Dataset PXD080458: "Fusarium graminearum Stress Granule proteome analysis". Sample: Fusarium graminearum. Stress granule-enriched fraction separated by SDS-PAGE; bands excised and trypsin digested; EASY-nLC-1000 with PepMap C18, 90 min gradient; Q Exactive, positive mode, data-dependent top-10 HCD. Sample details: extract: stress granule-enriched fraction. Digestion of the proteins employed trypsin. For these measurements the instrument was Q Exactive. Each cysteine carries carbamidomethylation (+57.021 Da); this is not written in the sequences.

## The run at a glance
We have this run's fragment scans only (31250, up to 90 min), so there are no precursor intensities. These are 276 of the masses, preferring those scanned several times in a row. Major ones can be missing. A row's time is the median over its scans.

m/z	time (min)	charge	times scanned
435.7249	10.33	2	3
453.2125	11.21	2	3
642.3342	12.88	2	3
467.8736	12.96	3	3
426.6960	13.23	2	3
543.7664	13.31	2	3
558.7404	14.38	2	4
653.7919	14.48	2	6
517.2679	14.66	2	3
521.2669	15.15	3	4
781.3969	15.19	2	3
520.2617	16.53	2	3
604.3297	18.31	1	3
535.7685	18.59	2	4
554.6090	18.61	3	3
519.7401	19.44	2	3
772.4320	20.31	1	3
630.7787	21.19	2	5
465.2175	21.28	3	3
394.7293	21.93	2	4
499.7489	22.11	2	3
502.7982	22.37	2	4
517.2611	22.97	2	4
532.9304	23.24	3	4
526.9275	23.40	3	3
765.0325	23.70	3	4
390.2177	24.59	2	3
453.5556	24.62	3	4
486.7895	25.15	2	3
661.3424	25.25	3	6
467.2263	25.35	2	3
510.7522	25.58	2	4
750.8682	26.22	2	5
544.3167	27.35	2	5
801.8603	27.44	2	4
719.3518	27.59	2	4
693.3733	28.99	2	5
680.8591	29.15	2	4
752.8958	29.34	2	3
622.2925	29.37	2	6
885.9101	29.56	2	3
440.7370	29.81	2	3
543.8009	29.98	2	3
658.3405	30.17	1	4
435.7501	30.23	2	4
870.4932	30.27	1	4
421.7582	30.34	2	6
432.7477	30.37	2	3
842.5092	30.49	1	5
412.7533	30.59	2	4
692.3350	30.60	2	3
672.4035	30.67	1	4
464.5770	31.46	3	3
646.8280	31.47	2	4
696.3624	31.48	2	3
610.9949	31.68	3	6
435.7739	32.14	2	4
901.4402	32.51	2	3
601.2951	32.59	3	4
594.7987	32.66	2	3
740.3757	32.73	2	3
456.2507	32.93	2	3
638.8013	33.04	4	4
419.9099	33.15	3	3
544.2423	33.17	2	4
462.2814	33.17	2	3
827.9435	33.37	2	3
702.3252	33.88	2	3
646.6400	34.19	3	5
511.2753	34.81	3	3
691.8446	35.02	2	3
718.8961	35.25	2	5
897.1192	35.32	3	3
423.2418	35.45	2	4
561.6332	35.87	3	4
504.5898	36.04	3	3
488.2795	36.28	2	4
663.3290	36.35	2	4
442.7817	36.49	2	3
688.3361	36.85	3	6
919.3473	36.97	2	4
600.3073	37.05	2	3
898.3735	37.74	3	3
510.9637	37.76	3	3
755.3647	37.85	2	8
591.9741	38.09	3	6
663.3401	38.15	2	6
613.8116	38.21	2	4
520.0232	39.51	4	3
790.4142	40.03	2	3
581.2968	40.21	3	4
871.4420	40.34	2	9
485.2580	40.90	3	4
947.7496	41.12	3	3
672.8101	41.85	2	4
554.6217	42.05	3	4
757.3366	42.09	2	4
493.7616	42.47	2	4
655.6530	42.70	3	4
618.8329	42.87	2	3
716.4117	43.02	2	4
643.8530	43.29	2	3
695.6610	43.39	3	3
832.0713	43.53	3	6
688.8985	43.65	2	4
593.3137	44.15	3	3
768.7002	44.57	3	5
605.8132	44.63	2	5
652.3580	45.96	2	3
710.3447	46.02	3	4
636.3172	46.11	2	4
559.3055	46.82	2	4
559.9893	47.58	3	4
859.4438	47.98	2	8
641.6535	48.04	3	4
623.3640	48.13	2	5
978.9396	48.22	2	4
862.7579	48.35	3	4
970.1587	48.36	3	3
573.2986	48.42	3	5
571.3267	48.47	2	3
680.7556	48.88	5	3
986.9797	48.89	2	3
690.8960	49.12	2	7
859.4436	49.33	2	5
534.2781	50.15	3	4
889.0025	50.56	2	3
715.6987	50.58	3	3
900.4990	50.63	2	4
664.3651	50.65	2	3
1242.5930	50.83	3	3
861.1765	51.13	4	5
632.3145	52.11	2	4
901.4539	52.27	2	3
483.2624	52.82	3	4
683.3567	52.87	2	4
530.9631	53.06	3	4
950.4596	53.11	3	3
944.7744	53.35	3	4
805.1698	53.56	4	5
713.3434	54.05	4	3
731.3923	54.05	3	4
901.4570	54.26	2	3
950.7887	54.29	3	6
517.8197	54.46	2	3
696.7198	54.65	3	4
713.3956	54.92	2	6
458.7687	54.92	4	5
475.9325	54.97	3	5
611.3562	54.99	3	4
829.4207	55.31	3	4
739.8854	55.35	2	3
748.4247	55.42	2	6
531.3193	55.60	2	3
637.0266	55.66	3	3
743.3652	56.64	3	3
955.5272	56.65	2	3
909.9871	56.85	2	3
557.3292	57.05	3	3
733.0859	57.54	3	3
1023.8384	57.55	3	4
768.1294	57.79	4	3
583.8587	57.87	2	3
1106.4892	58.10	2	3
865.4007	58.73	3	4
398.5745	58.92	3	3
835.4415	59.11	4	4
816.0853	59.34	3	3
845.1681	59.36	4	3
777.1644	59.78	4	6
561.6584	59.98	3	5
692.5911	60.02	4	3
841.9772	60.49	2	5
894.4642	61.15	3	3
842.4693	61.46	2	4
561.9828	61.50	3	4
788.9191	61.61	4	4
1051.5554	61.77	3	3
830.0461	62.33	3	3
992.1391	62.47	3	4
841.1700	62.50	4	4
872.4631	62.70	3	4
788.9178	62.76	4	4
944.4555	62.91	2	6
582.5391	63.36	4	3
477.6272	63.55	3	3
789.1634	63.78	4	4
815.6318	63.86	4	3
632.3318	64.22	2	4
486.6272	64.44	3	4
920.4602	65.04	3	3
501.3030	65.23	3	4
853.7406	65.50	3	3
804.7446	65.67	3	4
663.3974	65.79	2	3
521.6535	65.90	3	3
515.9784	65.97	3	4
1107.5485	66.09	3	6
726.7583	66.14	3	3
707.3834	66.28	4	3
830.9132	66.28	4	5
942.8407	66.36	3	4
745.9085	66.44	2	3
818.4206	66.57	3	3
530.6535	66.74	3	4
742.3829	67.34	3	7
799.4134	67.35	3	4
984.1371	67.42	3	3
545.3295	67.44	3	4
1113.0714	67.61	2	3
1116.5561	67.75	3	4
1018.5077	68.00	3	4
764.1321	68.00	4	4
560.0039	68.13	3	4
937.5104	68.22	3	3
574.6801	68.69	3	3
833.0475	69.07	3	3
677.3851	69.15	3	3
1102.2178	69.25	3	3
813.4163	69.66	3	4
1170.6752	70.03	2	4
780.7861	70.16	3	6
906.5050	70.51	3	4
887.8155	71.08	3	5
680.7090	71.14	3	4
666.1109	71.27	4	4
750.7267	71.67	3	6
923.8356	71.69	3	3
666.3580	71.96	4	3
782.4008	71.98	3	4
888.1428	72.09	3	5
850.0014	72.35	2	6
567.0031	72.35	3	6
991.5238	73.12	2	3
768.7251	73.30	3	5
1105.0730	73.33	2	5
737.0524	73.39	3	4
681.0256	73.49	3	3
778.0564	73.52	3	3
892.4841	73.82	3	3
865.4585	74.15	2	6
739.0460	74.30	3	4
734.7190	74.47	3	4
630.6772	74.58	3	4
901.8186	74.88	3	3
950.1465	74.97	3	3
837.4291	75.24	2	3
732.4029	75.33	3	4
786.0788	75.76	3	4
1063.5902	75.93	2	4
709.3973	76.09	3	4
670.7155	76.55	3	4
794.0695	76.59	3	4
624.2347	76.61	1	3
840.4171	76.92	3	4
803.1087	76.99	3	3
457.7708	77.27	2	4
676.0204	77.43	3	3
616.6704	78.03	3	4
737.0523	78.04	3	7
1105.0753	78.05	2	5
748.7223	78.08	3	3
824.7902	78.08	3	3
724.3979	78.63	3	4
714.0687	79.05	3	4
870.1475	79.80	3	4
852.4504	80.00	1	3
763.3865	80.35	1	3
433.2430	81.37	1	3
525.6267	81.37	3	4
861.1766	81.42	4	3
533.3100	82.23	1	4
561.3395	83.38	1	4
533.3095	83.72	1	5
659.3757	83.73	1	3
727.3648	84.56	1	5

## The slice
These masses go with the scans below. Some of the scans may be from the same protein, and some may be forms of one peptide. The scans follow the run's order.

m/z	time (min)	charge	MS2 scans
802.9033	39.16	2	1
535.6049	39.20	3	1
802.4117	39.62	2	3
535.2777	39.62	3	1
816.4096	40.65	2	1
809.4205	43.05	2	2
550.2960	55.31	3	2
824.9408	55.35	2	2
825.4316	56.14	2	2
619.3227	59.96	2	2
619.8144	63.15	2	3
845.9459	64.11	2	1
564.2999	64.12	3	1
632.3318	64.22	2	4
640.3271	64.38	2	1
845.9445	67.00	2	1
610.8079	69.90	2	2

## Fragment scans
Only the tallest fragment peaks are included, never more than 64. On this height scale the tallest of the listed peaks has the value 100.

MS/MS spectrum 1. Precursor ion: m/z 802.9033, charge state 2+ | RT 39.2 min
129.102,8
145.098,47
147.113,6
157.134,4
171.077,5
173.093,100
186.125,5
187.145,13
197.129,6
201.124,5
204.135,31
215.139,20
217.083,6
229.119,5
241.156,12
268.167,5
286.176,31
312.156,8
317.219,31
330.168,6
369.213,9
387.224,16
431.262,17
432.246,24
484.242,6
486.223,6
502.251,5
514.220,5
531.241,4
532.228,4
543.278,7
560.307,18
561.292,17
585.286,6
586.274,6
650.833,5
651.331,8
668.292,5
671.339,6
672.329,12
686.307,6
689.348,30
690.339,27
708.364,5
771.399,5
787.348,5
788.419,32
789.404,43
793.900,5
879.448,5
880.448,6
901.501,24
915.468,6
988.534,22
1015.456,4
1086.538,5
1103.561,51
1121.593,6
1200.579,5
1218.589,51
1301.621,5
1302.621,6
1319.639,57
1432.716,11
Likeliest peptide: TALTDN(+0.98)SIVEENLGK (near certain, 99%)
From: 60S ribosomal protein L7 (FUG_LOCUS477604, A0A4E9EIP7, Gibberella zeae)
Ions assigned: b2+ (173.093); y12+ (1319.639); y10+ (1103.561); y11+ (1218.589); a2+ (145.098); y7+ (788.419); y3+ (317.219); b3+ (286.176); y2+ (204.135); y6+ (689.348); y8+ (901.501); y9+ (988.534); int. LT (215.139); y5+ (560.307); y4+ (431.262); b4+ (387.224); int. LT-CO (187.145); y13+ (1432.716); b4-H2O+ (369.213); y1-H2O+ (129.102); int. LTD-H2O (312.156); y5-NH3+ (543.278); int. LTD (330.168); int. EENL (486.223); y1+ (147.113); int. LT-H2O (197.129); int. TD (217.083); y12-NH3+ (1302.621); b5-H2O+ (484.242); b7-H2O+ (686.307); y6-H2O+ (671.339); y12-H2O+ (1301.621); b5+ (502.251); y10-NH3+ (1086.538); b3-H2O+ (268.167); precursor-H2O++ (793.900); y11-H2O+ (1200.579); int. VE (229.119); int. SI (201.124); y2-H2O+ (186.125)

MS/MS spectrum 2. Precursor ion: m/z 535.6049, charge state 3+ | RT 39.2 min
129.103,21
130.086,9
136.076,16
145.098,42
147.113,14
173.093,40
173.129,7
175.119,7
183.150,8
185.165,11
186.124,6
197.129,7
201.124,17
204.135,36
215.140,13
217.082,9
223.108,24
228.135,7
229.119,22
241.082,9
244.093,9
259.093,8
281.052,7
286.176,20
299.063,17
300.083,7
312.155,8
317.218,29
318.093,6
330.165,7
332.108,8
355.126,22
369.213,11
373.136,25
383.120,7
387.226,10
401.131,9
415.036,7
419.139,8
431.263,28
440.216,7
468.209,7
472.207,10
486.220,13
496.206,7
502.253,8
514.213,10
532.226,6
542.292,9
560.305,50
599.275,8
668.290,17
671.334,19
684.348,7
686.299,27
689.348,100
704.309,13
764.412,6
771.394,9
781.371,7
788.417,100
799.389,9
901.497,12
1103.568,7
Same neutral mass as scan 1, in a different charge state and at about the same time. Shared peaks include that scan's y2+, y3+, y4+, y5+, y6+, y7+, y8+ and y10+.
Likeliest peptide: TALTDN(+0.98)SIVEENLGK (very likely, 95%)
From: 60S ribosomal protein L7 (FUG_LOCUS477604, A0A4E9EIP7, Gibberella zeae)
Ions assigned: y7+ (788.417); y6+ (689.348); y5+ (560.305); a2+ (145.098); b2+ (173.093); y2+ (204.135); y3+ (317.218); y4+ (431.263); b7-H2O+ (686.299); int. EEN (373.136); int. VE (229.119); int. EEN-H2O (355.126); y1-H2O+ (129.103); b3+ (286.176); y6-H2O+ (671.334); int. SI (201.124); y1+ (147.113); int. LT (215.140); int. EENL (486.220); b7+ (704.309); y8+ (901.497); b4-H2O+ (369.213); b4+ (387.226); int. VEEN (472.207); y1-NH3+ (130.086); b8-H2O+ (799.389); y5-H2O+ (542.292); int. EN (244.093); y7-NH3+ (771.394); int. TD (217.082); int. EE-H2O (241.082); b6-H2O+ (599.275); int. LTD-H2O (312.155); int. TDN(+0.98)S (419.139); b5+ (502.253); int. EE (259.093); int. TDN(+0.98) (332.108); int. LTD (330.165); int. SI-CO (173.129); y10+ (1103.568); int. DN(+0.98)S-H2O (300.083); int. NL (228.135); int. LT-H2O (197.129); y2-H2O+ (186.124); int. DN(+0.98)S (318.093)

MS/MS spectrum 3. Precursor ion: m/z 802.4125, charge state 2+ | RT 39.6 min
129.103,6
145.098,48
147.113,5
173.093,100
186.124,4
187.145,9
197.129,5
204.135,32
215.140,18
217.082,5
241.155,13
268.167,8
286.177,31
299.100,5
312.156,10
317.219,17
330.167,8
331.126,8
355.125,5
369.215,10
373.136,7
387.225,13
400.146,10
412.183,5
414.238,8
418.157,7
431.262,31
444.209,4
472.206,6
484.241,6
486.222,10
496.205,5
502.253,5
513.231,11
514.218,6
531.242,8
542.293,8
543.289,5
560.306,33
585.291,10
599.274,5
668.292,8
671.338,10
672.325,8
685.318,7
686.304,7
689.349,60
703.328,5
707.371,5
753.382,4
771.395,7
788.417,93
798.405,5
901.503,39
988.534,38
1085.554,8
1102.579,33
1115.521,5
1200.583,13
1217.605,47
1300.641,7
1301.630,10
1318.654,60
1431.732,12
Against scan 1, the neutral mass is about 0.98 Da lighter. Recurring here: scan 1's y2+, y3+, y4+, y5+, y6+, y7+, y8+ and y9+. Moved by the same mass: that scan's y10+ to 1102.579, y11+ to 1217.605, y12+ to 1318.654, y13+ to 1431.732.
Likeliest peptide: TALTDNSIVEENLGK (near certain, 99%)
From: 60S ribosomal protein L7 (FUG_LOCUS477604, A0A4E9EIP7, Gibberella zeae)
Ions assigned: b2+ (173.093); y7+ (788.417); y12+ (1318.654); y6+ (689.349); a2+ (145.098); y11+ (1217.605); y8+ (901.503); y9+ (988.534); y5+ (560.306); y10+ (1102.579); y2+ (204.135); y4+ (431.262); b3+ (286.177); int. LT (215.140); y3+ (317.219); y11-NH3+ (1200.583); b4+ (387.225); y13+ (1431.732); y12-NH3+ (1301.630); int. EENL (486.222); y6-H2O+ (671.338); b4-H2O+ (369.215); int. LTD-H2O (312.156); int. LT-CO (187.145); y4-NH3+ (414.238); int. TDN (331.126); b3-H2O+ (268.167); int. LTD (330.167); y10-NH3+ (1085.554); y6-NH3+ (672.325); y5-H2O+ (542.293); int. EEN (373.136); int. TDNS (418.157); y7-NH3+ (771.395); b7-H2O+ (685.318); b7-NH3+ (686.304); y12-H2O+ (1300.641); int. VEEN (472.206); b5-H2O+ (484.241); y1-H2O+ (129.103); int. TD (217.082); int. LT-H2O (197.129); b5+ (502.253); y1+ (147.113); int. EEN-H2O (355.125); b8-H2O+ (798.405); b6-NH3+ (599.274); y13-H2O++ (707.371); b7+ (703.328); y2-H2O+ (186.124); int. LTDN (444.209)

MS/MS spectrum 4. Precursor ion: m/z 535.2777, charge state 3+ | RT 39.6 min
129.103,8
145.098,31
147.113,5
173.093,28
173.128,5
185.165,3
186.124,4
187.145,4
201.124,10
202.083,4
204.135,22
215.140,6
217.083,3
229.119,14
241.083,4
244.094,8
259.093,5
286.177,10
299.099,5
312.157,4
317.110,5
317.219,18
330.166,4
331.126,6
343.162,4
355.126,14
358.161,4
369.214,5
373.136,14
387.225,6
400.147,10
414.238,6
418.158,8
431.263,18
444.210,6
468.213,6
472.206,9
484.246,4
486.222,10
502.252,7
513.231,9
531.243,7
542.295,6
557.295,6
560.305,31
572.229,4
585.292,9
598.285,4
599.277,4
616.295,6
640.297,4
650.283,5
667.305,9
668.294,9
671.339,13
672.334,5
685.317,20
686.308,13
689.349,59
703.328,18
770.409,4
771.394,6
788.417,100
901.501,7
Same neutral mass as scan 3, at another charge and at about the same time. Recurring here: that scan's y1+, y2+, y3+, y4+, y5+, y6+, y7+ and y8+.
Likeliest peptide: TALTDNSIVEENLGK (near certain, 99%)
From: 60S ribosomal protein L7 (FUG_LOCUS477604, A0A4E9EIP7, Gibberella zeae)
Ions assigned: y7+ (788.417); y6+ (689.349); a2+ (145.098); y5+ (560.305); b2+ (173.093); y2+ (204.135); b7-H2O+ (685.317); b7+ (703.328); y4+ (431.263); y3+ (317.219); int. EEN-H2O (355.126); int. VE (229.119); int. EEN (373.136); b7-NH3+ (686.308); y6-H2O+ (671.339); int. EENL (486.222); int. SI (201.124); b3+ (286.177); int. VEEN (472.206); int. EN (244.094); int. TDNS (418.158); y1-H2O+ (129.103); y8+ (901.501); b5+ (502.252); int. TDN (331.126); y7-NH3+ (771.394); b4+ (387.225); b6+ (616.295); int. LT (215.140); y4-NH3+ (414.238); y5-H2O+ (542.295); int. LTDN (444.210); int. DNS-H2O (299.099); y1+ (147.113); int. DNS (317.110); int. SI-CO (173.128); b4-H2O+ (369.214); int. EE (259.093); int. EE-H2O (241.083); b6-H2O+ (598.285); y7-H2O+ (770.409); int. LTD (330.166); int. LT-CO (187.145); b5-H2O+ (484.246); int. NS (202.083); int. LTD-H2O (312.157); int. VEE (358.161); y2-H2O+ (186.124); int. TD (217.083)

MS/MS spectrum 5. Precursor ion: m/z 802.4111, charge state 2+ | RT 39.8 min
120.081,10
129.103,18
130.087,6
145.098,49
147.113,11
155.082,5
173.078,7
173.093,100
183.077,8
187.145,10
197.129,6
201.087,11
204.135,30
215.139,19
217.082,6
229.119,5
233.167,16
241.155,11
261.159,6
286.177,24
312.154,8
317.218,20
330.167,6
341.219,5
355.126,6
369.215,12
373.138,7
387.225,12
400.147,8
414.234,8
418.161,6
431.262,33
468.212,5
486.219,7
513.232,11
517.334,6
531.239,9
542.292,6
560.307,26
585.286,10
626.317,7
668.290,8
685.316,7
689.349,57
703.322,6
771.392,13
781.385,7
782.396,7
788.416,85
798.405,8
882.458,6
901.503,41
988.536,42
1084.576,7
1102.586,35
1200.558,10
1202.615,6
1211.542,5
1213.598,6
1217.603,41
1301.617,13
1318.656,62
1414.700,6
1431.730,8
The same precursor as scan 3 and at about the same time. Shared peaks include scan 3's y6+, y7+, y8+, y9+, y10+, y11+, y12+ and y13+.
Likeliest peptide: TALTDNSIVEENLGK (near certain, 99%)
From: 60S ribosomal protein L7 (FUG_LOCUS477604, A0A4E9EIP7, Gibberella zeae)
Ions assigned: b2+ (173.093); y7+ (788.416); y12+ (1318.656); y6+ (689.349); a2+ (145.098); y9+ (988.536); y8+ (901.503); y11+ (1217.603); y10+ (1102.586); y4+ (431.262); y2+ (204.135); y5+ (560.307); b3+ (286.177); y3+ (317.218); int. LT (215.139); y1-H2O+ (129.103); y12-NH3+ (1301.617); y7-NH3+ (771.392); b4+ (387.225); b4-H2O+ (369.215); y1+ (147.113); int. LT-CO (187.145); b8-H2O+ (798.405); y13+ (1431.730); y4-NH3+ (414.234); int. LTD-H2O (312.154); int. EENL (486.219); b7-H2O+ (685.316); int. EEN (373.138); y10-H2O+ (1084.576); int. TD (217.082); int. LT-H2O (197.129); int. LTD (330.167); y5-H2O+ (542.292); int. TDNS (418.161); y1-NH3+ (130.087); b7+ (703.322); int. EEN-H2O (355.126); y13-NH3+ (1414.700); int. VE (229.119); b2-H2O+ (155.082)

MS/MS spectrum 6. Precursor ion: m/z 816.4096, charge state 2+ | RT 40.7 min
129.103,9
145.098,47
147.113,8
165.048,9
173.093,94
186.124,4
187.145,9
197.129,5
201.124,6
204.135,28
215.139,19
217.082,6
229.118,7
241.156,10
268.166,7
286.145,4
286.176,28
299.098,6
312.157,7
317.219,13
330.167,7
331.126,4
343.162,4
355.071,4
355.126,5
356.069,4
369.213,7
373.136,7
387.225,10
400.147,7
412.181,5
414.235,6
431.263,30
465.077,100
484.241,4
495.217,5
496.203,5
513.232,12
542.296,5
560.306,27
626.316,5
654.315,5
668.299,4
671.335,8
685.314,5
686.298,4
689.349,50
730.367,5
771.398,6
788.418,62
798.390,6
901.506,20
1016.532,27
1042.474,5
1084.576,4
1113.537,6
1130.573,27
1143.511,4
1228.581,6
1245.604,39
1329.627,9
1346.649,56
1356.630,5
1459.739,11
Against scan 4, this peptide measures about 27.99 Da heavier. Recurring here: scan 4's y1+, y2+, y3+, y4+, y5+, y6+, y7+ and y8+.
Likeliest peptide: TALTDNS(+27.99)IVEENLGK (very likely, 90%)
From: 60S ribosomal protein L7 (FUG_LOCUS477604, A0A4E9EIP7, Gibberella zeae)
Ions assigned: b2+ (173.093); y7+ (788.418); y12+ (1346.649); y6+ (689.349); a2+ (145.098); y11+ (1245.604); y4+ (431.263); b3+ (286.176); y2+ (204.135); y5+ (560.306); y10+ (1130.573); y9+ (1016.532); y8+ (901.506); int. LT (215.139); y3+ (317.219); y13+ (1459.739); b4+ (387.225); int. LT-CO (187.145); y1-H2O+ (129.103); y12-NH3+ (1329.627); y6-H2O+ (671.335); y1+ (147.113); b4-H2O+ (369.213); int. LTD-H2O (312.157); int. LTD (330.167); int. S(+27.99)I (229.118); b3-H2O+ (268.166); int. EEN (373.136); y4-NH3+ (414.235); int. TD (217.082); y11-NH3+ (1228.581); int. S(+27.99)I-CO (201.124); y7-NH3+ (771.398); y10-NH3+ (1113.537); int. EEN-H2O (355.126); int. LT-H2O (197.129); y13++ (730.367); y5-H2O+ (542.296); int. TDN (331.126); y2-H2O+ (186.124); int. NS(+27.99)I (343.162); b5-H2O+ (484.241)

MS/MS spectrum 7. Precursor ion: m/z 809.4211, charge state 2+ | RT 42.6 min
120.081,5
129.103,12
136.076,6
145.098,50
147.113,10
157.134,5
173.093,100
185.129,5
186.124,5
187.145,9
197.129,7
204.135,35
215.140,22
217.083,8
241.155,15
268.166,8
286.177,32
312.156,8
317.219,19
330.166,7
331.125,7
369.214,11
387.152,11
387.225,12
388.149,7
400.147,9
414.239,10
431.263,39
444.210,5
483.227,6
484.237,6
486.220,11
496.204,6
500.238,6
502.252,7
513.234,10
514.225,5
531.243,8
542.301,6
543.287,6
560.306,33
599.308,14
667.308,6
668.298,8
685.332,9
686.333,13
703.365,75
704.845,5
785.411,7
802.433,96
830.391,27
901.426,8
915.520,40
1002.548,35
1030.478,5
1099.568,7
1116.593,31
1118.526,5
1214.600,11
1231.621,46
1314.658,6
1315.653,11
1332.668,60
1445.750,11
Against scan 4, this peptide measures about 14.02 Da heavier. Shared peaks include that scan's b3+, b4+, b5+, y1+, y2+, y3+, y4+ and y5+. Shifted by that mass: scan 4's y6+ to 703.365, y7+ to 802.433, y8+ to 915.520.
Likeliest peptide: TALTDNSIVE(+14.02)ENLGK (very likely, 90%)
From: 60S ribosomal protein L7 (FUG_LOCUS477604, A0A4E9EIP7, Gibberella zeae)
Ions assigned: b2+ (173.093); y7+ (802.433); y6+ (703.365); y12+ (1332.668); a2+ (145.098); y11+ (1231.621); y8+ (915.520); y4+ (431.263); y2+ (204.135); y9+ (1002.548); y5+ (560.306); b3+ (286.177); y10+ (1116.593); int. LT (215.140); y3+ (317.219); y6-NH3+ (686.333); b4+ (387.225); y1-H2O+ (129.103); y11-NH3+ (1214.600); y13+ (1445.750); int. VE(+14.02)EN (486.220); y12-NH3+ (1315.653); b4-H2O+ (369.214); int. E(+14.02)EN (387.152); y1+ (147.113); y4-NH3+ (414.239); int. LT-CO (187.145); int. LTD-H2O (312.156); int. TD (217.083); b3-H2O+ (268.166); b5+ (502.252); y10-NH3+ (1099.568); y7-NH3+ (785.411); int. LT-H2O (197.129); int. TDN (331.125); int. LTD (330.166); int. E(+14.02)ENL (500.238); y5-H2O+ (542.301); y12-H2O+ (1314.658); b5-H2O+ (484.237); int. AL-CO (157.134); y2-H2O+ (186.124); int. AL (185.129); int. LTDN (444.210)

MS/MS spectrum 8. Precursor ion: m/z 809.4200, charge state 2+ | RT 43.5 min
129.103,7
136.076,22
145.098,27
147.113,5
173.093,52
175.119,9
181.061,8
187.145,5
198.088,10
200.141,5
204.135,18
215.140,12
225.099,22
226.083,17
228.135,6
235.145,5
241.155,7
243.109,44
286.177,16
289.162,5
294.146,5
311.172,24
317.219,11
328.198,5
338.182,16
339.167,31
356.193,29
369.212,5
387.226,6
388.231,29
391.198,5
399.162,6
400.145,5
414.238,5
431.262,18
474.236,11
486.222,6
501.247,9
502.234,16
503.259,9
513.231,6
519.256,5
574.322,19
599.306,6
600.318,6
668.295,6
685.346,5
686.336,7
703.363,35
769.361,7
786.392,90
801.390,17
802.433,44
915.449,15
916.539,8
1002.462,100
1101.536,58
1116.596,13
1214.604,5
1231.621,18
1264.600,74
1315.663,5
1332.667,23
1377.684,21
The same precursor as scan 7. A modification may sit on another residue here, which would move the fragments between the two sites. Shared peaks include scan 7's y2+, y3+, y4+, y6+, y7+, y10+, y11+ and y12+.
Likeliest peptide: TALTDNSIVEE(+14.02)NLGK (very likely, 90%)
From: 60S ribosomal protein L7 (FUG_LOCUS477604, A0A4E9EIP7, Gibberella zeae)
Ions assigned: b2+ (173.093); y7+ (802.433); y6+ (703.363); a2+ (145.098); y12+ (1332.667); y5+ (574.322); y2+ (204.135); y4+ (431.262); y11+ (1231.621); b3+ (286.177); y10+ (1116.596); y3+ (317.219); y1-H2O+ (129.103); y6-NH3+ (686.336); int. VEE(+14.02)N (486.222); b4+ (387.226); b4-H2O+ (369.212); y11-NH3+ (1214.604); y1+ (147.113); y4-NH3+ (414.238)

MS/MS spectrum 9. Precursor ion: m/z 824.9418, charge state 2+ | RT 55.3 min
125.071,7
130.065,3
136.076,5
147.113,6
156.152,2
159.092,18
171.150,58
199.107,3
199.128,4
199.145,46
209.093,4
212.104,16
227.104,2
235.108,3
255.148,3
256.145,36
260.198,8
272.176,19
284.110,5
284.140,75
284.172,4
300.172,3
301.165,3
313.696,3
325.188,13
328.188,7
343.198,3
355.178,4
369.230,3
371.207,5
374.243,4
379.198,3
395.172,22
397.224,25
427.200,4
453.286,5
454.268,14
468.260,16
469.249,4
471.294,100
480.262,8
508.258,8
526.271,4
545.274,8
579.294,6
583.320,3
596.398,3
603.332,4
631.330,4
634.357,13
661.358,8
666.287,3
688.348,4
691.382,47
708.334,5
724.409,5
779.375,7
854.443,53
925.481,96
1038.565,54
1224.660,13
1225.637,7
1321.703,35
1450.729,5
Likeliest peptide: VVEPWIAYGYPNLK (near certain, 99%)
From: 60S ribosomal protein L7 (FUG_LOCUS477604, A0A4E9EIP7, Gibberella zeae)
Ions assigned: y4+ (471.294); y8+ (925.481); int. PW (284.140); a2+ (171.150); y9+ (1038.565); y7+ (854.443); y6+ (691.382); b2+ (199.145); int. PW-CO (256.145); y11+ (1321.703); int. PWI (397.224); int. WI-CO (272.176); W immonium (159.092); int. PWIA (468.260); int. PN (212.104); y4-NH3+ (454.268); y10+ (1224.660); y5+ (634.357); int. PNL (325.188); y11++ (661.358); y2+ (260.198); b3+ (328.188); y1+ (147.113); Y immonium (136.076); y4-H2O+ (453.286); y12+ (1450.729); int. WIA (371.207); b6+ (724.409); y3+ (374.243); int. EPWI (526.271); int. PWIAY (631.330); int. EP-H2O (209.093); int. PWIAYG (688.348); int. WI (300.172); int. EP-CO (199.107); int. AY (235.108); int. EP (227.104)

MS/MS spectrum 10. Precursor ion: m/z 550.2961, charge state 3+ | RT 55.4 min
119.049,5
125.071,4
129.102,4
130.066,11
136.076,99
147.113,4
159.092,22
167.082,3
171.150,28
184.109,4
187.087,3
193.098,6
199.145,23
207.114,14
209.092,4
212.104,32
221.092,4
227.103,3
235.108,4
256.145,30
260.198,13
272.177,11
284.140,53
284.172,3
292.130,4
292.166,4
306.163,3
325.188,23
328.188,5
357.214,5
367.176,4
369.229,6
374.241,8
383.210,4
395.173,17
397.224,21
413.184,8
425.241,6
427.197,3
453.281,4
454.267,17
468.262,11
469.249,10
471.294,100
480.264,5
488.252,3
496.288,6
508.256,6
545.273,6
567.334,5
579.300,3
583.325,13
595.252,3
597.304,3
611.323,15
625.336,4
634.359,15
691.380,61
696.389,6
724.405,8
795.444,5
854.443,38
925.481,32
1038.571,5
The same neutral mass as scan 9, at another charge and at about the same time. The peaks in common include that scan's y2+, y3+, y4+, y5+, y6+, y7+, y8+ and y9+.
Likeliest peptide: VVEPWIAYGYPNLK (near certain, 99%)
From: 60S ribosomal protein L7 (FUG_LOCUS477604, A0A4E9EIP7, Gibberella zeae)
Ions assigned: y4+ (471.294); Y immonium (136.076); y6+ (691.380); int. PW (284.140); y7+ (854.443); y8+ (925.481); int. PN (212.104); int. PW-CO (256.145); a2+ (171.150); int. PNL (325.188); b2+ (199.145); W immonium (159.092); int. PWI (397.224); int. EPW-H2O (395.173); y4-NH3+ (454.267); b5+ (611.323); y5+ (634.359); int. AY-CO (207.114); a5+ (583.325); y2+ (260.198); int. PWIA (468.262); y3+ (374.241); b6+ (724.405); int. EPW (413.184); b4+ (425.241); int. YG-CO (193.098); y3-NH3+ (357.214); b7+ (795.444); b3+ (328.188); y9+ (1038.571); y1-H2O+ (129.102); int. AY (235.108); y1+ (147.113); int. EP-H2O (209.092); int. AYG (292.130); y4-H2O+ (453.281); int. PN-CO (184.109); int. YG (221.092); int. YPNL (488.252); int. EP (227.103)

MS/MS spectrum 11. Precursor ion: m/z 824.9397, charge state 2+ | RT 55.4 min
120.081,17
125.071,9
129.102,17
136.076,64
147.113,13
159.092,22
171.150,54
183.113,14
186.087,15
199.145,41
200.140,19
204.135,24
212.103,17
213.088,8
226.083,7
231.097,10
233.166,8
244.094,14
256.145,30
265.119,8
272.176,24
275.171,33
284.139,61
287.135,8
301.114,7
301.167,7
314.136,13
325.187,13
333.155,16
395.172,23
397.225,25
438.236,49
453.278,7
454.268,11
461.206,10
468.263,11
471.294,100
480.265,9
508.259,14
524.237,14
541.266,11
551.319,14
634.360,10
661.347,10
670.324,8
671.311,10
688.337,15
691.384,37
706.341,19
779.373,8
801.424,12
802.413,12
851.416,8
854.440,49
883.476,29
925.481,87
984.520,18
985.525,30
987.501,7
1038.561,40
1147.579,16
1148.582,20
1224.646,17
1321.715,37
The same neutral mass as scan 10, at another charge and at about the same time. Shared peaks include scan 10's b2+, y1+, y4+, y5+, y6+, y7+, y8+ and y9+.
Likeliest peptide: VVEPWIAYGYPNLK (near certain, 99%)
From: 60S ribosomal protein L7 (FUG_LOCUS477604, A0A4E9EIP7, Gibberella zeae)
Ions assigned: y4+ (471.294); y8+ (925.481); Y immonium (136.076); int. PW (284.139); a2+ (171.150); y7+ (854.440); b2+ (199.145); y9+ (1038.561); y11+ (1321.715); y6+ (691.384); int. PW-CO (256.145); int. PWI (397.225); W immonium (159.092); y1-H2O+ (129.102); int. PN (212.103); y10+ (1224.646); int. PNL (325.187); y1+ (147.113); int. PWIA (468.263); y4-NH3+ (454.268); y11++ (661.347); y5+ (634.360)
Likely also present: QVTETFIANEGMYTGQFIYAGK (3+), giving y2+ (204.135); y3+ (275.171); y4+ (438.236); y5+ (551.319); b6+ (706.341); y8+ (883.476); y9+ (984.520); y10+ (1147.579)

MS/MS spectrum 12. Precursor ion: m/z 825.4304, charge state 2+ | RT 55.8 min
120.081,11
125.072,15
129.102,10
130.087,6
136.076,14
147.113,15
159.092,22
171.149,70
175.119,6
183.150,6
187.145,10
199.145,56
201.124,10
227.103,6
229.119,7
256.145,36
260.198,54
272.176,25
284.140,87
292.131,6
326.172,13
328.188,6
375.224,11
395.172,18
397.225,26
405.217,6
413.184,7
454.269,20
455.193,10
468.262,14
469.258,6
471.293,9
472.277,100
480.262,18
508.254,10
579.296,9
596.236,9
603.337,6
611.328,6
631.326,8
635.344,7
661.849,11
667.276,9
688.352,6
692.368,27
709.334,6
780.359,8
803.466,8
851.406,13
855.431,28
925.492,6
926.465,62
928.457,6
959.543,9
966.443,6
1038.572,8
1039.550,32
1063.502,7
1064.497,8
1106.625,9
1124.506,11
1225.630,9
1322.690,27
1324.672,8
Relative to scan 9, the neutral mass is about 0.98 Da heavier. Recurring here: that scan's b2+, b3+, y1+ and y2+. Moved by the same mass: scan 9's y3+ to 375.224, y4+ to 472.277, y5+ to 635.344, y6+ to 692.368, y7+ to 855.431.
Likeliest peptide: VVEPWIAYGYPN(+0.98)LK (near certain, 99%)
From: 60S ribosomal protein L7 (FUG_LOCUS477604, A0A4E9EIP7, Gibberella zeae)
Ions assigned: y4+ (472.277); int. PW (284.140); a2+ (171.149); y8+ (926.465); b2+ (199.145); y2+ (260.198); int. PW-CO (256.145); y9+ (1039.550); y7+ (855.431); y6+ (692.368); y11+ (1322.690); int. PWI (397.225); W immonium (159.092); y4-H2O+ (454.269); int. EPW-H2O (395.172); y1+ (147.113); Y immonium (136.076); int. PWIA (468.262); int. VEP (326.172); y11++ (661.849); y3+ (375.224); y1-H2O+ (129.102); int. VE-CO (201.124); int. AYGY (455.193); y10+ (1225.630); int. PWIAY (631.326); int. VE (229.119); int. EPW (413.184); y5+ (635.344); b3+ (328.188); b5+ (611.328); int. AYG (292.131); int. IAYG (405.217); y1-NH3+ (130.087); int. EP (227.103); int. PWIAYG (688.352)

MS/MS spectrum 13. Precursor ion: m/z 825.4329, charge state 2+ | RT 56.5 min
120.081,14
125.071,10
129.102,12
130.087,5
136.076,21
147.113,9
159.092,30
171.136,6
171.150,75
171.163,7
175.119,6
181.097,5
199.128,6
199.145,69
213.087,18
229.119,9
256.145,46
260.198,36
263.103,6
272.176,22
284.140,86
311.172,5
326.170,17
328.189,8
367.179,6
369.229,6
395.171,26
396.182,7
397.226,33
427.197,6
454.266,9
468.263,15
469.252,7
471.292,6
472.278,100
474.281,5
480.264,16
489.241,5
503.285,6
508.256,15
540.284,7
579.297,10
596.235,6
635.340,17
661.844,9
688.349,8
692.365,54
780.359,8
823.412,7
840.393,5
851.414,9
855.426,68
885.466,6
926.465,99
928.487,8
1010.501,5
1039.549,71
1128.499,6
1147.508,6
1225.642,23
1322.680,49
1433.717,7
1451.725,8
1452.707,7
Same precursor as scan 12. The peaks in common include scan 12's y4+, y5+, y6+, y7+, y8+, y9+, y11+ and y11++.
Likeliest peptide: VVEPWIAYGYPN(+0.98)LK (near certain, 99%)
From: 60S ribosomal protein L7 (FUG_LOCUS477604, A0A4E9EIP7, Gibberella zeae)
Ions assigned: y4+ (472.278); y8+ (926.465); int. PW (284.140); a2+ (171.150); y9+ (1039.549); b2+ (199.145); y7+ (855.426); y6+ (692.365); y11+ (1322.680); int. PW-CO (256.145); y2+ (260.198); int. PWI (397.226); W immonium (159.092); Y immonium (136.076); int. PN(+0.98) (213.087); int. VEP (326.170); y5+ (635.340); int. PWIA (468.263); y1-H2O+ (129.102); int. VE (229.119); y11++ (661.844); y4-H2O+ (454.266); y1+ (147.113); b3+ (328.189); y12+ (1451.725); int. PWIAYG (688.349); y12-H2O+ (1433.717); y1-NH3+ (130.087)

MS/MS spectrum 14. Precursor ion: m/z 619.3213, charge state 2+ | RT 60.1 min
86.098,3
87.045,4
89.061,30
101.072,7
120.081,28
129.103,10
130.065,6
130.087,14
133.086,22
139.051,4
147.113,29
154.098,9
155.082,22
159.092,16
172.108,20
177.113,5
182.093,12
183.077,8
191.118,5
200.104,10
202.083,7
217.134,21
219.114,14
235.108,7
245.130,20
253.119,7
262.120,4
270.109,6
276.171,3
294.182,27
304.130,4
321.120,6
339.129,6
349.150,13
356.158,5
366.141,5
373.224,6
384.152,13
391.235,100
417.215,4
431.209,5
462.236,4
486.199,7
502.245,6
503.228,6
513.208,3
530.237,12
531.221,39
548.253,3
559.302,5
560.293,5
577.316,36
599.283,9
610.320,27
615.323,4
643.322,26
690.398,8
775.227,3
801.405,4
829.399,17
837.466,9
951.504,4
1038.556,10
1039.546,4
Likeliest peptide: QASNFLWPFK (near certain, 99%)
From: 60S ribosomal protein L7 (FUG_LOCUS477604, A0A4E9EIP7, Gibberella zeae)
Ions assigned: y3+ (391.235); b5-NH3+ (531.221); y4+ (577.316); y1+ (147.113); F immonium (120.081); y2+ (294.182); precursor-H2O++ (610.320); b6-H2O+ (643.322); int. PF-CO (217.134); int. PF (245.130); a2+ (172.108); b7-H2O+ (829.399); W immonium (159.092); y1-NH3+ (130.087); b4-NH3+ (384.152); int. SNF (349.150); b5-H2O+ (530.237); b2-H2O+ (182.093); y1-H2O+ (129.103); b2+ (200.104); y8+ (1038.556); y6+ (837.466); b2-NH3+ (183.077); y5+ (690.398); int. SN (202.083); a1+ (101.072); b3-NH3+ (270.109); y3-H2O+ (373.224); int. WPF (431.209); y4-H2O+ (559.302); y4-NH3+ (560.293); int. NF (262.120); y7+ (951.504); int. SNFL (462.236); b5+ (548.253); L/I immonium (86.098); y2-H2O+ (276.171)

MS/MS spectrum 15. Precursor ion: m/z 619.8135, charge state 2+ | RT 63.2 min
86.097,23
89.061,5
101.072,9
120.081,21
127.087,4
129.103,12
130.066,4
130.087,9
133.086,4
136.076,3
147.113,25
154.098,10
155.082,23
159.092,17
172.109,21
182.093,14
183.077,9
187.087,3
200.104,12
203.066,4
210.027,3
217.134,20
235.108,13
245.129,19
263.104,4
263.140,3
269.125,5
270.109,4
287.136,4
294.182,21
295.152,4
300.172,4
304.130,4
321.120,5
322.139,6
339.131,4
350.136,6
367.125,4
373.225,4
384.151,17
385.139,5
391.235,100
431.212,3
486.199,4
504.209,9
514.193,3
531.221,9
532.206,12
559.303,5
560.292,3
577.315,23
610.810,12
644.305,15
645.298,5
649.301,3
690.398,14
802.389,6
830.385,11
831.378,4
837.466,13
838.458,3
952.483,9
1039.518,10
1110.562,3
Compared with scan 14, this peptide measures about 0.98 Da heavier. Recurring here: scan 14's b2+, y1+, y2+, y3+, y4+, y5+ and y6+. Moved by the same mass: that scan's y8+ to 1039.518.
Likeliest peptide: QASN(+0.98)FLWPFK (near certain, 99%)
From: 60S ribosomal protein L7 (FUG_LOCUS477604, A0A4E9EIP7, Gibberella zeae)
Ions assigned: y3+ (391.235); y1+ (147.113); y4+ (577.315); L/I immonium (86.097); a2+ (172.109); F immonium (120.081); y2+ (294.182); int. PF-CO (217.134); int. PF (245.129); b4-H2O+ (384.151); W immonium (159.092); b6-H2O+ (644.305); b2-H2O+ (182.093); y5+ (690.398); int. N(+0.98)F-CO (235.108); y6+ (837.466); b5-NH3+ (532.206); y1-H2O+ (129.103); b2+ (200.104); precursor-H2O++ (610.810); b7-H2O+ (830.385); y8+ (1039.518); a1+ (101.072); y1-NH3+ (130.087); b2-NH3+ (183.077); b5-H2O+ (531.221); int. SN(+0.98)F (350.136); y4-H2O+ (559.303); b3-H2O+ (269.125); b4-NH3+ (385.139); int. N(+0.98)F (263.104); y3-H2O+ (373.225); int. LW (300.172); b3-NH3+ (270.109); int. SN(+0.98) (203.066); b3+ (287.136); y4-NH3+ (560.292); int. WPF (431.212); y9+ (1110.562)

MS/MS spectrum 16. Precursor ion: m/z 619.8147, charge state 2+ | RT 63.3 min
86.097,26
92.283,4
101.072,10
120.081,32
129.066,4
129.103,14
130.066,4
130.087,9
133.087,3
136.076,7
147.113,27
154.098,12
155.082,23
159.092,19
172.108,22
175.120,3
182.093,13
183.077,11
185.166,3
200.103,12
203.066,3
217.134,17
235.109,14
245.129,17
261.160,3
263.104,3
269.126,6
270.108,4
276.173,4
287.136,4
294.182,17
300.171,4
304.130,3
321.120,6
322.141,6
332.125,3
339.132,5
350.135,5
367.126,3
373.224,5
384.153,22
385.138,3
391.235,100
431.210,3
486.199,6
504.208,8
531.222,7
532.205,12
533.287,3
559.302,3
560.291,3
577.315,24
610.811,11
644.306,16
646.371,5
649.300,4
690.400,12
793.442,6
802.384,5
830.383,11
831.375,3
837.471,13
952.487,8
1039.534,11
The same precursor as scan 15 and at about the same time. Recurring here: that scan's b3+, y1+, y2+, y3+, y4+, y5+, y6+ and y8+.
Likeliest peptide: QASN(+0.98)FLWPFK (near certain, 99%)
From: 60S ribosomal protein L7 (FUG_LOCUS477604, A0A4E9EIP7, Gibberella zeae)
Ions assigned: y3+ (391.235); F immonium (120.081); y1+ (147.113); L/I immonium (86.097); y4+ (577.315); b4-H2O+ (384.153); a2+ (172.108); W immonium (159.092); int. PF-CO (217.134); int. PF (245.129); y2+ (294.182); b6-H2O+ (644.306); y1-H2O+ (129.103); int. N(+0.98)F-CO (235.109); b2-H2O+ (182.093); y6+ (837.471); y5+ (690.400); b5-NH3+ (532.205); b2+ (200.103); y8+ (1039.534); b7-H2O+ (830.383); b2-NH3+ (183.077); precursor-H2O++ (610.811); a1+ (101.072); y1-NH3+ (130.087); b5-H2O+ (531.222); b3-H2O+ (269.126); y3-H2O+ (373.224); int. SN(+0.98)F (350.135); b3-NH3+ (270.108); int. LW (300.171); b3+ (287.136); y2-H2O+ (276.173); y4-H2O+ (559.302); int. WPF (431.210); int. N(+0.98)F (263.104); y4-NH3+ (560.291); int. SN(+0.98) (203.066); int. FL (261.160); int. SN(+0.98)F-H2O (332.125); b4-NH3+ (385.138); b7-NH3+ (831.375)

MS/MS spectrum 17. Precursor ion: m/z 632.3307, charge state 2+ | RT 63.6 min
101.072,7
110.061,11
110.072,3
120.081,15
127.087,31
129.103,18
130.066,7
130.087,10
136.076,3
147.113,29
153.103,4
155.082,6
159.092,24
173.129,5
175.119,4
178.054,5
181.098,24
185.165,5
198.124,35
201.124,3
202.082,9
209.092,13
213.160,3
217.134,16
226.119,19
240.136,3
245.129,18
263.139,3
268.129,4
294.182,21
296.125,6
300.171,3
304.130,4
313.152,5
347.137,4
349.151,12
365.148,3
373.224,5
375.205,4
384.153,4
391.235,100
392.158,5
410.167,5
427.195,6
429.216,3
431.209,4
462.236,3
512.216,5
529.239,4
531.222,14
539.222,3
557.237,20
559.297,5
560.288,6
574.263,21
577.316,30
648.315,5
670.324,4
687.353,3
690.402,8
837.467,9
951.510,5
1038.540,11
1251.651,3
Against scan 14, the neutral mass is about 26.02 Da heavier. The peaks in common include scan 14's y1+, y2+, y3+, y4+, y5+, y6+, y7+ and y8+. Shifted by that mass: scan 14's b2+ to 226.119, b5+ to 574.263.
Likeliest peptide: (+26.02)-QASNFLWPFK (very likely, 90%)
From: 60S ribosomal protein L7 (FUG_LOCUS477604, A0A4E9EIP7, Gibberella zeae)
Ions assigned: y3+ (391.235); a2+ (198.124); a1+ (127.087); y4+ (577.316); y1+ (147.113); W immonium (159.092); y2+ (294.182); b5+ (574.263); b5-NH3+ (557.237); b2+ (226.119); int. PF (245.129); y1-H2O+ (129.103); int. PF-CO (217.134); F immonium (120.081); b2-NH3+ (209.092); int. SNF (349.151); y8+ (1038.540); y1-NH3+ (130.087); y6+ (837.467); int. SN (202.082); y5+ (690.402); Q immonium (101.072); b3-NH3+ (296.125); b4+ (427.195); y4-NH3+ (560.288); b1+ (155.082); b4-NH3+ (410.167); y7+ (951.510); y3-H2O+ (373.224); b3+ (313.152); int. NFL (375.205); int. WPF (431.209); b6-NH3+ (670.324); int. SNFL (462.236); int. LW (300.171); b6+ (687.353)

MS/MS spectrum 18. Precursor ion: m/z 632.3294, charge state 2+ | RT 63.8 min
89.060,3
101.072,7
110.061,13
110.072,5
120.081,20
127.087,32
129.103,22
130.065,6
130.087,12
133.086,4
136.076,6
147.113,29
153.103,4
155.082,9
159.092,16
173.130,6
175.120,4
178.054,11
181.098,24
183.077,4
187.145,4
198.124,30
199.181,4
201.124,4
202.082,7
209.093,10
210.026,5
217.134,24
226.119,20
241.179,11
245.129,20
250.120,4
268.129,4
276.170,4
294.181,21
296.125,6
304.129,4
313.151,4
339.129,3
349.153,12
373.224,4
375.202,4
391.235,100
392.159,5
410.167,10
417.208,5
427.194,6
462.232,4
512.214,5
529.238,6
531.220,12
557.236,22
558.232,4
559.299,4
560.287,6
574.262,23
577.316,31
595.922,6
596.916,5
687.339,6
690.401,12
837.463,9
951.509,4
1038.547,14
Same precursor as scan 17 and at about the same time. The peaks in common include scan 17's y1+, y2+, y3+, y4+, y5+, y6+, y7+ and y8+.
Likeliest peptide: (+26.02)-QASNFLWPFK (very likely, 90%)
From: 60S ribosomal protein L7 (FUG_LOCUS477604, A0A4E9EIP7, Gibberella zeae)
Ions assigned: y3+ (391.235); a1+ (127.087); y4+ (577.316); a2+ (198.124); y1+ (147.113); int. PF-CO (217.134); b5+ (574.262); y1-H2O+ (129.103); b5-NH3+ (557.236); y2+ (294.181); b2+ (226.119); int. PF (245.129); F immonium (120.081); W immonium (159.092); y8+ (1038.547); int. SNF (349.153); y5+ (690.401); y1-NH3+ (130.087); b2-NH3+ (209.093); b4-NH3+ (410.167); b1+ (155.082); y6+ (837.463); int. SN (202.082); Q immonium (101.072); b4+ (427.194); y4-NH3+ (560.287); b3-NH3+ (296.125); b6+ (687.339); y7+ (951.509); int. SNFL (462.232); y2-H2O+ (276.170); y3-H2O+ (373.224); int. NFL (375.202); b3+ (313.151)

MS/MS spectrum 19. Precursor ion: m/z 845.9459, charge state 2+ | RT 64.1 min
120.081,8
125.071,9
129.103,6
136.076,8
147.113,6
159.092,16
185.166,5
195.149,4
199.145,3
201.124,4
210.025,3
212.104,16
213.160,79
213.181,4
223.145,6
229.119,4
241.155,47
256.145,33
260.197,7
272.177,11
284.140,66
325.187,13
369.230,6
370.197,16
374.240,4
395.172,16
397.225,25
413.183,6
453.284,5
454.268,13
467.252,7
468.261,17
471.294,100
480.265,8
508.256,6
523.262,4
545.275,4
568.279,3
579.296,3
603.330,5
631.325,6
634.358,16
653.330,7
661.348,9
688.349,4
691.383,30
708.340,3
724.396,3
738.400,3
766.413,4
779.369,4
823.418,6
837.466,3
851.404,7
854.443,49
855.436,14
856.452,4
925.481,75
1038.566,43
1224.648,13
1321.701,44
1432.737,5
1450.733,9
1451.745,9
Against scan 9, the neutral mass is about 42.01 Da heavier. Recurring here: scan 9's y6+, y7+, y8+, y9+, y10+, y11+, y11++ and y12+. Shifted by that mass: scan 9's b2+ to 241.155, b3+ to 370.197, b6+ to 766.413.
Likeliest peptide: (+42.01)-VVEPWIAYGYPNLK (likely, 80%)
From: 60S ribosomal protein L7 (FUG_LOCUS477604, A0A4E9EIP7, Gibberella zeae), if the peptide is right
Ions assigned: y4+ (471.294); a2+ (213.160); y8+ (925.481); int. PW (284.140); y7+ (854.443); b2+ (241.155); y11+ (1321.701); y9+ (1038.566); int. PW-CO (256.145); y6+ (691.383); int. PWI (397.225); int. PWIA (468.261); y5+ (634.358); int. PN (212.104); b3+ (370.197); W immonium (159.092); int. EPW-H2O (395.172); y4-NH3+ (454.268); y10+ (1224.648); int. PNL (325.187); y12+ 13C (1451.745); y12+ (1450.733); y11++ (661.348); Y immonium (136.076); b5+ (653.330); y2+ (260.197); b4+ (467.252); b2-H2O+ (223.145); int. PWIAY (631.325); y1-H2O+ (129.103); y1+ (147.113); int. EPW (413.183); y12-H2O+ (1432.737); y4-H2O+ (453.284); int. PWIAYG (688.349); int. VE-CO (201.124); b6+ (766.413); y3+ (374.240); int. VE (229.119)

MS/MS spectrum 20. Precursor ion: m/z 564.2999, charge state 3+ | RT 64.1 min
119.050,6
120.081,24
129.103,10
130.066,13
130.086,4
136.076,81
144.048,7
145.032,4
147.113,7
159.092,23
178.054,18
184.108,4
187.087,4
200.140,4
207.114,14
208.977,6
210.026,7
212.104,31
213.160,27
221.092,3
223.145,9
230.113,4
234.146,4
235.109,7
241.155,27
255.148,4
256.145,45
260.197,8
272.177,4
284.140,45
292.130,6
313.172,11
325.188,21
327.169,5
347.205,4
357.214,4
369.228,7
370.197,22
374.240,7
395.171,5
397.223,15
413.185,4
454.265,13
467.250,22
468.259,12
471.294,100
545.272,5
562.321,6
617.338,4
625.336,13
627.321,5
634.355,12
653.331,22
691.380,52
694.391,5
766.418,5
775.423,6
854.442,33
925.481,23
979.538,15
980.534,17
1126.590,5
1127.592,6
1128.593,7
Against scan 9, this peptide measures about 42.01 Da heavier. Shared peaks include scan 9's y1+, y2+, y3+, y4+, y5+, y6+, y7+ and y8+. Shifted by that mass: scan 9's b2+ to 241.155, b3+ to 370.197, b6+ to 766.418.
Likeliest peptide: (+42.01)-VVEPWIAYGYPNLK (very likely, 90%)
From: 60S ribosomal protein L7 (FUG_LOCUS477604, A0A4E9EIP7, Gibberella zeae)
Ions assigned: y4+ (471.294); Y immonium (136.076); y6+ (691.380); int. PW-CO (256.145); int. PW (284.140); y7+ (854.442); int. PN (212.104); b2+ (241.155); a2+ (213.160); W immonium (159.092); y8+ (925.481); b5+ (653.331); b3+ (370.197); b4+ (467.250); int. PNL (325.188); int. PWI (397.223); int. AY-CO (207.114); y4-NH3+ (454.265); a5+ (625.336); y5+ (634.355); int. PWIA (468.259); y1-H2O+ (129.103); b2-H2O+ (223.145); y2+ (260.197); y3+ (374.240); int. AY (235.109); y1+ (147.113); int. AYG (292.130); int. EPW-H2O (395.171); b6+ (766.418); y3-NH3+ (357.214); int. PN-CO (184.108); int. EPW (413.185); y1-NH3+ (130.086); int. YG (221.092)

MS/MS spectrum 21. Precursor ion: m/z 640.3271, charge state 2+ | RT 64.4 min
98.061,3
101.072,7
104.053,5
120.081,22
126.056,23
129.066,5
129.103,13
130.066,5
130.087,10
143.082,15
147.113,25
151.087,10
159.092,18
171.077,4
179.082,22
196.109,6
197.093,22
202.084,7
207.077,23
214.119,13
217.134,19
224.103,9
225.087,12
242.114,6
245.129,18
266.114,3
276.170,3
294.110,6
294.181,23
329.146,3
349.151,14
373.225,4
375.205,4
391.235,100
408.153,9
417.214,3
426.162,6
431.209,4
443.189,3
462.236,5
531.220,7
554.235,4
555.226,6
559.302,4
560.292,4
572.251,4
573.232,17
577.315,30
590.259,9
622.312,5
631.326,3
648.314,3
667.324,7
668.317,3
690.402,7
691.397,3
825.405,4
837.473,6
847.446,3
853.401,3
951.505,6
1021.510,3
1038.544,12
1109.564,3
Against scan 14, the neutral mass is about 42.01 Da heavier. Shared peaks include that scan's y1+, y2+, y3+, y4+, y5+, y6+, y7+ and y8+. Shifted by that mass: scan 14's b2+ to 242.114, b5+ to 590.259.
Likeliest peptide: (+42.01)-QASNFLWPFK (very likely, 85%)
From: 60S ribosomal protein L7 (FUG_LOCUS477604, A0A4E9EIP7, Gibberella zeae)
Ions assigned: y3+ (391.235); y4+ (577.315); y1+ (147.113); y2+ (294.181); F immonium (120.081); int. PF-CO (217.134); int. PF (245.129); W immonium (159.092); b5-NH3+ (573.232); a1+ (143.082); int. SNF (349.151); y1-H2O+ (129.103); a2+ (214.119); y8+ (1038.544); b2-NH3+ (225.087); y1-NH3+ (130.087); b2-H2O+ (224.103); b5+ (590.259); Q immonium (101.072); y5+ (690.402); int. SN (202.084); b2+ (242.114); y7+ (951.505); b4-NH3+ (426.162); y6+ (837.473); int. SNFL (462.236); y4-NH3+ (560.292); y3-H2O+ (373.225); int. NFL (375.205); b5-H2O+ (572.251); int. WPF (431.209); b1+ (171.077); y4-H2O+ (559.302); y8-NH3+ (1021.510); b3+ (329.146); y2-H2O+ (276.170); b4+ (443.189); precursor-H2O++ (631.326)

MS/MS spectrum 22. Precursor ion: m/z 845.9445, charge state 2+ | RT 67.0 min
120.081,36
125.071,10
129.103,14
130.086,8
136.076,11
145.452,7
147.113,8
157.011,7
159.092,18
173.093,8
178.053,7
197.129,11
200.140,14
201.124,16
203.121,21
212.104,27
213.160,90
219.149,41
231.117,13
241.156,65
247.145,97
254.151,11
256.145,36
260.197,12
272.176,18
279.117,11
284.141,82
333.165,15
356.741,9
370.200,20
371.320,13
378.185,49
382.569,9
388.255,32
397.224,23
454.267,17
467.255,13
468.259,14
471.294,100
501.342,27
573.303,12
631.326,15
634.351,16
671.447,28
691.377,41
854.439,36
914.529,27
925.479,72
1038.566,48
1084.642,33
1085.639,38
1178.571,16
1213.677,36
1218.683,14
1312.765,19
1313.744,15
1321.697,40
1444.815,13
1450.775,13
Same neutral mass as scan 20, at another charge, but 3 min later. The peaks in common include scan 20's b4+, y1+, y2+, y4+, y5+, y6+, y7+ and y8+.
Likeliest peptide: (+42.01)-VVEPWIAYGYPNLK (very likely, 85%)
From: 60S ribosomal protein L7 (FUG_LOCUS477604, A0A4E9EIP7, Gibberella zeae)
Ions assigned: y4+ (471.294); a2+ (213.160); y8+ (925.479); b2+ (241.156); y9+ (1038.566); y6+ (691.377); y11+ (1321.697); y7+ (854.439); int. PWI (397.224); b3+ (370.200); W immonium (159.092); y4-NH3+ (454.267); y5+ (634.351); int. PWIAY (631.326); y1-H2O+ (129.103); int. PWIA (468.259); b4+ (467.255); y2+ (260.197); Y immonium (136.076); y1-NH3+ (130.086); y1+ (147.113)

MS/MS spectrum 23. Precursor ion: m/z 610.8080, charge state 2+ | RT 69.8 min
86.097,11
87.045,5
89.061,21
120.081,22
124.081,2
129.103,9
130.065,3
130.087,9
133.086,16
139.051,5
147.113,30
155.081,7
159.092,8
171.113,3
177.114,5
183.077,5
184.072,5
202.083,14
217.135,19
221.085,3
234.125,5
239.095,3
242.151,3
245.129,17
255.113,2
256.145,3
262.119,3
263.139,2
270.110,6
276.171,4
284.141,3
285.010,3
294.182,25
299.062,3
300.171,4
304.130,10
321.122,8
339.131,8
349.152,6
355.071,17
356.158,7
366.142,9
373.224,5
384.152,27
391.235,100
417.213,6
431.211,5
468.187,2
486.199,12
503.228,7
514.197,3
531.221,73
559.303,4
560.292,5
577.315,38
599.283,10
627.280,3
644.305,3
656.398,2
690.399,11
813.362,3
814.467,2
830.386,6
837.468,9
Compared with scan 14, the neutral mass is about 17.03 Da lighter. The peaks in common include that scan's y1+, y2+, y3+, y4+, y5+ and y6+. Moved by the same mass: scan 14's b2+ to 183.077, b5+ to 531.221.
Likeliest peptide: (-17.03)-QASNFLWPFK (near certain, 99%)
From: 60S ribosomal protein L7 (FUG_LOCUS477604, A0A4E9EIP7, Gibberella zeae)
Ions assigned: y3+ (391.235); b5+ (531.221); y4+ (577.315); y1+ (147.113); b4+ (384.152); y2+ (294.182); F immonium (120.081); int. PF-CO (217.135); int. PF (245.129); int. SN (202.083); y5+ (690.399); L/I immonium (86.097); y6+ (837.468); y1-H2O+ (129.103); y1-NH3+ (130.087); b4-H2O+ (366.142); W immonium (159.092); a5+ (503.228); a4+ (356.158); a2+ (155.081); b3+ (270.110); b7+ (830.386); int. SNF (349.152); b2+ (183.077); int. SN-H2O (184.072); y4-NH3+ (560.292); int. WPF (431.211); int. NF-CO (234.125); y3-H2O+ (373.224); int. LW (300.171); y2-H2O+ (276.171); y4-H2O+ (559.303); b6-NH3+ (627.280); int. NF (262.119); b7-NH3+ (813.362); b6+ (644.305); int. WP-CO (256.145); int. WP (284.141); b5-NH3+ (514.197)

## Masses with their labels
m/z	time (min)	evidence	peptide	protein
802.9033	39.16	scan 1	TALTDN(+0.98)SIVEENLGK	60S ribosomal protein L7 (A0A4E9EIP7)
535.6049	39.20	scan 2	TALTDN(+0.98)SIVEENLGK	60S ribosomal protein L7 (A0A4E9EIP7)
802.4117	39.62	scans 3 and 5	TALTDNSIVEENLGK	60S ribosomal protein L7 (A0A4E9EIP7)
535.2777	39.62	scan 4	TALTDNSIVEENLGK	60S ribosomal protein L7 (A0A4E9EIP7)
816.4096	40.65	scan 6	TALTDNS(+27.99)IVEENLGK	60S ribosomal protein L7 (A0A4E9EIP7)
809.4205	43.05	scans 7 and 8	TALTDNSIVE(+14.02)ENLGK	60S ribosomal protein L7 (A0A4E9EIP7)
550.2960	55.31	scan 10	VVEPWIAYGYPNLK	60S ribosomal protein L7 (A0A4E9EIP7)
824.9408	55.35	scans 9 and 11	VVEPWIAYGYPNLK	60S ribosomal protein L7 (A0A4E9EIP7)
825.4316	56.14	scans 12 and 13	VVEPWIAYGYPN(+0.98)LK	60S ribosomal protein L7 (A0A4E9EIP7)
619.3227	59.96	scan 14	QASNFLWPFK	60S ribosomal protein L7 (A0A4E9EIP7)
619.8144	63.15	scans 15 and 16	QASN(+0.98)FLWPFK	60S ribosomal protein L7 (A0A4E9EIP7)
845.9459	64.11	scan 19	(+42.01)-VVEPWIAYGYPNLK (uncertain)	60S ribosomal protein L7 (A0A4E9EIP7), if the peptide is right
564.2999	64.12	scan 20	(+42.01)-VVEPWIAYGYPNLK	60S ribosomal protein L7 (A0A4E9EIP7)
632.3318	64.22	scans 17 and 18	(+26.02)-QASNFLWPFK	60S ribosomal protein L7 (A0A4E9EIP7)
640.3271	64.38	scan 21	(+42.01)-QASNFLWPFK	60S ribosomal protein L7 (A0A4E9EIP7)
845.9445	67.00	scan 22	(+42.01)-VVEPWIAYGYPNLK	60S ribosomal protein L7 (A0A4E9EIP7)
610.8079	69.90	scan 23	(-17.03)-QASNFLWPFK	60S ribosomal protein L7 (A0A4E9EIP7)

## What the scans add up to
- Scans 1, 2, 3, 4, 5, 6, 7, 8, 9, 10, 11, 12, 13, 14, 15, 16, 17, 18, 20, 21, 22 and 23: 3 peptides of 60S ribosomal protein L7 (FUG_LOCUS477604, A0A4E9EIP7, Gibberella zeae). These scans cover residues 176-189, 208-222 and 244-253 of its 290 residues. Scan 19 may belong here too.